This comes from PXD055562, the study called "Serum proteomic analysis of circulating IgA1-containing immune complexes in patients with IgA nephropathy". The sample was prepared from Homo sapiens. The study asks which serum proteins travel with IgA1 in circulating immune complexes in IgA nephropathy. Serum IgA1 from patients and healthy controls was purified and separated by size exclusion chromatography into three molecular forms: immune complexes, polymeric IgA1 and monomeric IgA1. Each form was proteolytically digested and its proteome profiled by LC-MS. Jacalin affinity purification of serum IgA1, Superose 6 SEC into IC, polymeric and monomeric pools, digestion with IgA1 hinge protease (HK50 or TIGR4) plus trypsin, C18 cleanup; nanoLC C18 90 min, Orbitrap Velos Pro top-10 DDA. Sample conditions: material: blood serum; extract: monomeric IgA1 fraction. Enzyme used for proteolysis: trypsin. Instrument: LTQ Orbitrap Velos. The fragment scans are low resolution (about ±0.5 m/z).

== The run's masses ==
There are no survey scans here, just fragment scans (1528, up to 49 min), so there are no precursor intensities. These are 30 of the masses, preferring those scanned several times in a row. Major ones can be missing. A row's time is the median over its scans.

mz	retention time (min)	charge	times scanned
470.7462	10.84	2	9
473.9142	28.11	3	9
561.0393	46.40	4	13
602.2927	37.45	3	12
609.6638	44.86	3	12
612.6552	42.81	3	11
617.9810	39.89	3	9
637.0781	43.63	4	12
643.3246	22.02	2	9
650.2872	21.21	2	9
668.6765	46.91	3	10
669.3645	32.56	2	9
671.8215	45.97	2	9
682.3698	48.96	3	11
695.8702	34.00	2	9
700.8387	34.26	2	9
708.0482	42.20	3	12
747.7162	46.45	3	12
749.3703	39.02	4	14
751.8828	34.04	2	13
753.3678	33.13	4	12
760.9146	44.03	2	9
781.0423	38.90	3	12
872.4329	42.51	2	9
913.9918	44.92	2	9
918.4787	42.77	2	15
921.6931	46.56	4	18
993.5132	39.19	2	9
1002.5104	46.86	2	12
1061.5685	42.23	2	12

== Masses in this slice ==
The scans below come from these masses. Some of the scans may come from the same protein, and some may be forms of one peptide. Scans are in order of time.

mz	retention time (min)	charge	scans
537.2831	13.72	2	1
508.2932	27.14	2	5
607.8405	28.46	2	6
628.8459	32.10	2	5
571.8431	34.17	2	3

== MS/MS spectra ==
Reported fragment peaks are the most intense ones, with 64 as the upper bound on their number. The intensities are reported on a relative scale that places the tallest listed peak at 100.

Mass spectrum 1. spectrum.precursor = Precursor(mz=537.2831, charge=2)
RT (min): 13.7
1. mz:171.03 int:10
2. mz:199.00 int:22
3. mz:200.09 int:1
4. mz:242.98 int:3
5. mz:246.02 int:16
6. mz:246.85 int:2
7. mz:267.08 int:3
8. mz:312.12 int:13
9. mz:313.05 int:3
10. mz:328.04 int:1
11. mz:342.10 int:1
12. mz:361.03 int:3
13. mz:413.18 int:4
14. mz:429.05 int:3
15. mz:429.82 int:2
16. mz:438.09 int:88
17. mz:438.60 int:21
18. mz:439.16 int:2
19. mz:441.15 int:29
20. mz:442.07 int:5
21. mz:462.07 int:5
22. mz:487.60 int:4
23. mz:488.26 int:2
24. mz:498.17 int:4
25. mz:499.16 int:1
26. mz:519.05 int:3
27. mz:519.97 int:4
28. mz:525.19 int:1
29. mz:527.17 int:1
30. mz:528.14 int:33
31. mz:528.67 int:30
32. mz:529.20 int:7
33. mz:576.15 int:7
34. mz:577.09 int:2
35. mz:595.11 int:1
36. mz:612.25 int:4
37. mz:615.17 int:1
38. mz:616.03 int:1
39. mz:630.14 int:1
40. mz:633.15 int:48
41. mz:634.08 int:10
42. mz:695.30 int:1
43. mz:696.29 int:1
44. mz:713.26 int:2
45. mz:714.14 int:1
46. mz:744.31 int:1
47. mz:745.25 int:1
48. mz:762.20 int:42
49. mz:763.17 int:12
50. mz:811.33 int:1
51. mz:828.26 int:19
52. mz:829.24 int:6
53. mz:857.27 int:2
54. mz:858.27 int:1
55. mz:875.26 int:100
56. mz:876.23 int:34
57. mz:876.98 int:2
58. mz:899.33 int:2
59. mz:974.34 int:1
Possible peptides:
  LADLQADTAR (unlikely)
  LADLQATDAR (unlikely)
Peak assignments (best match):
- y2, 246.02
- y5++, 267.08
- b4, 413.18
- y4, 462.07
- p-H2O++, 528.14
- b6, 612.25
- b8, 828.26
- b8 isotope, 829.24
- b9, 899.33

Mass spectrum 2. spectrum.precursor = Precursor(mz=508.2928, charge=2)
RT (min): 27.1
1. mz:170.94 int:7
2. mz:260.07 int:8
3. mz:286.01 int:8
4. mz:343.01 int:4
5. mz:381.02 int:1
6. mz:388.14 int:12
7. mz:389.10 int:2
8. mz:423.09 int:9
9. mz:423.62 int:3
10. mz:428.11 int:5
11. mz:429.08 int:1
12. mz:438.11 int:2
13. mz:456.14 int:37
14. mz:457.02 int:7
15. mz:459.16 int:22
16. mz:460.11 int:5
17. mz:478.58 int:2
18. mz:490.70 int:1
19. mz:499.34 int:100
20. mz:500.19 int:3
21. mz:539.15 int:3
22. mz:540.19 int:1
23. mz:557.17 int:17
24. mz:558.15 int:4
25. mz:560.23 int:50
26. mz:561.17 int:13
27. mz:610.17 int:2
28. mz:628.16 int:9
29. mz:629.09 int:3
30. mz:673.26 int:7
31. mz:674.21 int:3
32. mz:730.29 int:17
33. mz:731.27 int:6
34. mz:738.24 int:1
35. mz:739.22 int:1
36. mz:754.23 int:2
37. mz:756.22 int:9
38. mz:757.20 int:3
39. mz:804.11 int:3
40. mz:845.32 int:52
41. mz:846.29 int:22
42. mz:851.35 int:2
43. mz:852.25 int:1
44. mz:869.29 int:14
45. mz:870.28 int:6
Possible peptides:
  INESLAQLK (probable)
Peak assignments:
- y2, 260.07
- y3, 388.14
- y3 isotope, 389.10
- y4, 459.16
- y4 isotope, 460.11
- p-H2O++, 499.34
- b5-H2O, 539.15
- b5, 557.17
- b5 isotope, 558.15
- b6-H2O, 610.17
- b6, 628.16
- b6 isotope, 629.09
- b7-H2O, 738.24
- b7, 756.22
- b7 isotope, 757.20
- b8-H2O, 851.35
- b8, 869.29
- b8 isotope, 870.28

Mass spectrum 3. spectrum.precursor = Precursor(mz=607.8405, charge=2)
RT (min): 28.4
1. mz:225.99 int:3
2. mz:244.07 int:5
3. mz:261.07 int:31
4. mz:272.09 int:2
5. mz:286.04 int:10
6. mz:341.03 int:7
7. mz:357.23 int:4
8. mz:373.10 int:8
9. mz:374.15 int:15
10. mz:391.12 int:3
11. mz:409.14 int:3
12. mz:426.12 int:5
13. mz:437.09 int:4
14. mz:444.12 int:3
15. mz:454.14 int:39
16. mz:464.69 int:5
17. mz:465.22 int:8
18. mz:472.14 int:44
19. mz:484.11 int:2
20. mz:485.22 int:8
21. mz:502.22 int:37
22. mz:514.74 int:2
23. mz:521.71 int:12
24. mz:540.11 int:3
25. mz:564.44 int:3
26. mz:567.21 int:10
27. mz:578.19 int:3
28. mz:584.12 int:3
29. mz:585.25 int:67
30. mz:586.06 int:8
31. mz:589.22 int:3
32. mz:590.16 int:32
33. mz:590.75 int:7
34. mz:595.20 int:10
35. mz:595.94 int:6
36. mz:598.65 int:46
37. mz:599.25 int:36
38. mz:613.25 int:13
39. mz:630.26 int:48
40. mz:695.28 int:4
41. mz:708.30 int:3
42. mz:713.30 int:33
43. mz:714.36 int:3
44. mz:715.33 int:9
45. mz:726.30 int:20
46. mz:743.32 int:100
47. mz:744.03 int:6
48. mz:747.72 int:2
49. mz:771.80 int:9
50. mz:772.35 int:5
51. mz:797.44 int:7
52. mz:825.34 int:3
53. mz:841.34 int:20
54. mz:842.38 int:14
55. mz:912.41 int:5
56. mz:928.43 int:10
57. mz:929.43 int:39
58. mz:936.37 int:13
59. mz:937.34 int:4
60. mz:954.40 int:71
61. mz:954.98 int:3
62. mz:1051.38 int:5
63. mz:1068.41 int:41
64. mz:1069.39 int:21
Possible peptides:
  SRVESALPEVK (possible)
  SRVESLAPEVK (unlikely)
  SRVELSAPEVK (unlikely)
Peak assignments (best match):
- b2-H2O, 225.99
- b2, 244.07
- a4, 444.12
- b4-H2O, 454.14
- y4 or b4, 472.14
- y5-H2O, 567.21
- y5, 585.25
- y5 isotope, 586.06
- p-H2O++, 598.65
- b6-NH3, 613.25
- b6, 630.26
- a7, 715.33
- b7-NH3 or y7-NH3, 726.30
- y7, 743.32
- y9-NH3, 954.40
- b10-NH3, 1051.38
- b10, 1068.41
- b10 isotope, 1069.39

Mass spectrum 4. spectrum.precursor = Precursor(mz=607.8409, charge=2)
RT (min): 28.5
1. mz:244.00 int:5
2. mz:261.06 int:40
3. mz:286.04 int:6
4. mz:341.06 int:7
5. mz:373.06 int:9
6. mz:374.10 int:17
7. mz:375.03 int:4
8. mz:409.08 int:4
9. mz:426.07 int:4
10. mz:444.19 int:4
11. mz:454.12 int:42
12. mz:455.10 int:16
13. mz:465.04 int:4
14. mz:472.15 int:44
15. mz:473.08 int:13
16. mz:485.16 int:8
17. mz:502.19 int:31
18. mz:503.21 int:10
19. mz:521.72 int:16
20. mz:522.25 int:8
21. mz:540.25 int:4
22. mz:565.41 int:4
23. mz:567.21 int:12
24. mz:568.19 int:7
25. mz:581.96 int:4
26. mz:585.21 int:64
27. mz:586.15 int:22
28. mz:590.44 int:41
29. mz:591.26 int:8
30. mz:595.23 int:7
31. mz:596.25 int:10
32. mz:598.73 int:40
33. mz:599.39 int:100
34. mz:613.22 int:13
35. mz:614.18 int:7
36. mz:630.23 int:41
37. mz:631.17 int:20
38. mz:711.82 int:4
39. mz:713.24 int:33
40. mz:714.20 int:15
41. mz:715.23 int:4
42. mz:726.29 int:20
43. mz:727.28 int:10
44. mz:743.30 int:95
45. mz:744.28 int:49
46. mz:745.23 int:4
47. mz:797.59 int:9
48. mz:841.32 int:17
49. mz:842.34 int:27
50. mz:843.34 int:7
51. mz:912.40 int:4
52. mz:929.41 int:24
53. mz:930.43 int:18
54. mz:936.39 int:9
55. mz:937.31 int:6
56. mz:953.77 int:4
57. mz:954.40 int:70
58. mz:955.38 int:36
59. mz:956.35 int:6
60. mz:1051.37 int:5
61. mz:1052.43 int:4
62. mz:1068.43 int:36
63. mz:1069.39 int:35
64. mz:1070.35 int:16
Possible peptides:
  SRVESALPEVK (unlikely)
  SRVELSAPEVK (unlikely)
  SRVESLAPEVK (unlikely)
Peak assignments (best match):
- b2, 244.00
- a4, 444.19
- b4-H2O, 454.12
- y4 or b4, 472.15
- b9++, 485.16
- y5-H2O, 567.21
- y5, 585.21
- y5 isotope, 586.15
- p-H2O++, 598.73
- b6-NH3, 613.22
- b6, 630.23
- b6 isotope, 631.17
- b7-NH3 or y7-NH3, 726.29
- y7, 743.30
- y7 isotope, 744.28
- b10-NH3, 1051.37
- b10-NH3 isotope, 1052.43
- b10, 1068.43

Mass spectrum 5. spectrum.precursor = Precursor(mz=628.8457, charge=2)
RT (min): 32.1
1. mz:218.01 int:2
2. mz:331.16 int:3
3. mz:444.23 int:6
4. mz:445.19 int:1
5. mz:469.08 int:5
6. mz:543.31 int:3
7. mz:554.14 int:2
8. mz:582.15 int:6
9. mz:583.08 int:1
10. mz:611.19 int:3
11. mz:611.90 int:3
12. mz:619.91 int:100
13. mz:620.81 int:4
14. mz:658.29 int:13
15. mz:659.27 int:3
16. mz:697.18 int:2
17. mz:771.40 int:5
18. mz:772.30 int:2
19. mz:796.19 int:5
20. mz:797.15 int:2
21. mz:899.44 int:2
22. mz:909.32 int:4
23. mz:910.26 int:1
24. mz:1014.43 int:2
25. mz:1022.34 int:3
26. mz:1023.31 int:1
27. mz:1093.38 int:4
Possible peptides:
  VQEEIDLVVGR (likely)
Peak assignments:
- y3, 331.16
- b4-NH3, 469.08
- y5, 543.31
- b5-NH3, 582.15
- b5-NH3 isotope, 583.08
- p-H2O++, 619.91
- y6, 658.29
- y6 isotope, 659.27
- b6-NH3, 697.18
- y7, 771.40
- y7 isotope, 772.30
- b8-NH3, 909.32
- b8-NH3 isotope, 910.26

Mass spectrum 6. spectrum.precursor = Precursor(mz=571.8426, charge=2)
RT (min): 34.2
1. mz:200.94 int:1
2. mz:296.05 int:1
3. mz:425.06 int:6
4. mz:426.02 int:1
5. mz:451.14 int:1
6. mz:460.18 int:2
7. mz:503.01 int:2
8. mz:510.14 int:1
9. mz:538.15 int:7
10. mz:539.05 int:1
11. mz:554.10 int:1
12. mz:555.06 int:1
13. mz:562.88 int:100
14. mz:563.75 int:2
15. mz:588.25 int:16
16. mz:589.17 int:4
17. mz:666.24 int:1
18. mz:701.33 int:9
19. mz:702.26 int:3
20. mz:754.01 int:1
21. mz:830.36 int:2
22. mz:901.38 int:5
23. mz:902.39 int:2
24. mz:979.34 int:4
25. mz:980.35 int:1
Possible peptides:
  KIAELNSVIR (possible)
Peak assignments:
- b4-NH3, 425.06
- b4-NH3 isotope, 426.02
- b5-NH3, 538.15
- b5-NH3 isotope, 539.05
- p-H2O++, 562.88
- y5, 588.25
- y5 isotope, 589.17
- y6, 701.33
- y6 isotope, 702.26
- y8, 901.38
- y8 isotope, 902.39

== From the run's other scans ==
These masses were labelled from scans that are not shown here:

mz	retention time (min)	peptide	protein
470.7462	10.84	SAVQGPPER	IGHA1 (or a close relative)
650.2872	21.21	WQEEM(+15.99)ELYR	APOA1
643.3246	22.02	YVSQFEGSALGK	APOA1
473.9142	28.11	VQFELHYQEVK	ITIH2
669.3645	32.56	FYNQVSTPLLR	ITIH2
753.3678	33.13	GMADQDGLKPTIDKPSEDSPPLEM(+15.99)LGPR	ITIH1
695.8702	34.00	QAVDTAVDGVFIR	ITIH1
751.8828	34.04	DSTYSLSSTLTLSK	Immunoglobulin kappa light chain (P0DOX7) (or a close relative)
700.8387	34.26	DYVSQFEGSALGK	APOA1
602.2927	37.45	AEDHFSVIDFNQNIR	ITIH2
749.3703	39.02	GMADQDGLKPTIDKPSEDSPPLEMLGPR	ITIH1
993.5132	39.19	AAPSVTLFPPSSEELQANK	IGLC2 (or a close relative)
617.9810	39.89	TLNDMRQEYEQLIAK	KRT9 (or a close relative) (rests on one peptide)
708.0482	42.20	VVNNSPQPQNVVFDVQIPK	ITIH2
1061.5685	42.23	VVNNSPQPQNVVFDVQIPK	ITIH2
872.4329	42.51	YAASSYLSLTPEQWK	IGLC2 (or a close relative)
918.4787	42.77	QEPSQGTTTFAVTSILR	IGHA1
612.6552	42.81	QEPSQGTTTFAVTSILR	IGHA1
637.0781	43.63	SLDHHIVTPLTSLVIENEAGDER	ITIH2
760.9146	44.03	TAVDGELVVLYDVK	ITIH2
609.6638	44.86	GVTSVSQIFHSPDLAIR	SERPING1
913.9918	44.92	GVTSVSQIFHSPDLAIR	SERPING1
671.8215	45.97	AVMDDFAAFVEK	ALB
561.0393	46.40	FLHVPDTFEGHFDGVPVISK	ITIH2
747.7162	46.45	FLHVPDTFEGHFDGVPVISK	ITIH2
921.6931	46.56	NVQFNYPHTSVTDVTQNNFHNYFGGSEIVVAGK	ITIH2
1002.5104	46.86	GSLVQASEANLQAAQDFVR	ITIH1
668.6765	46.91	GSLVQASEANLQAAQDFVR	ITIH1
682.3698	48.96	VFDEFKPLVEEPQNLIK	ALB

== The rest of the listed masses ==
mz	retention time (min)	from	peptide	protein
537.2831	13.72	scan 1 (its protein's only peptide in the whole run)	LADLQADTAR (only a guess)	CROCC2, if the peptide is right (rests on one peptide)
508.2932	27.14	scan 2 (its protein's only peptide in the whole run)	INESLAQLK	HES4 (rests on one peptide)
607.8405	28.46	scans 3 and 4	SRVESALPEVK (only a guess)	-
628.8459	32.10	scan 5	VQEEIDLVVGR (uncertain)	CYP2F1, if the peptide is right
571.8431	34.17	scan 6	KIAELNSVIR (only a guess)	JAKMIP1, if the peptide is right
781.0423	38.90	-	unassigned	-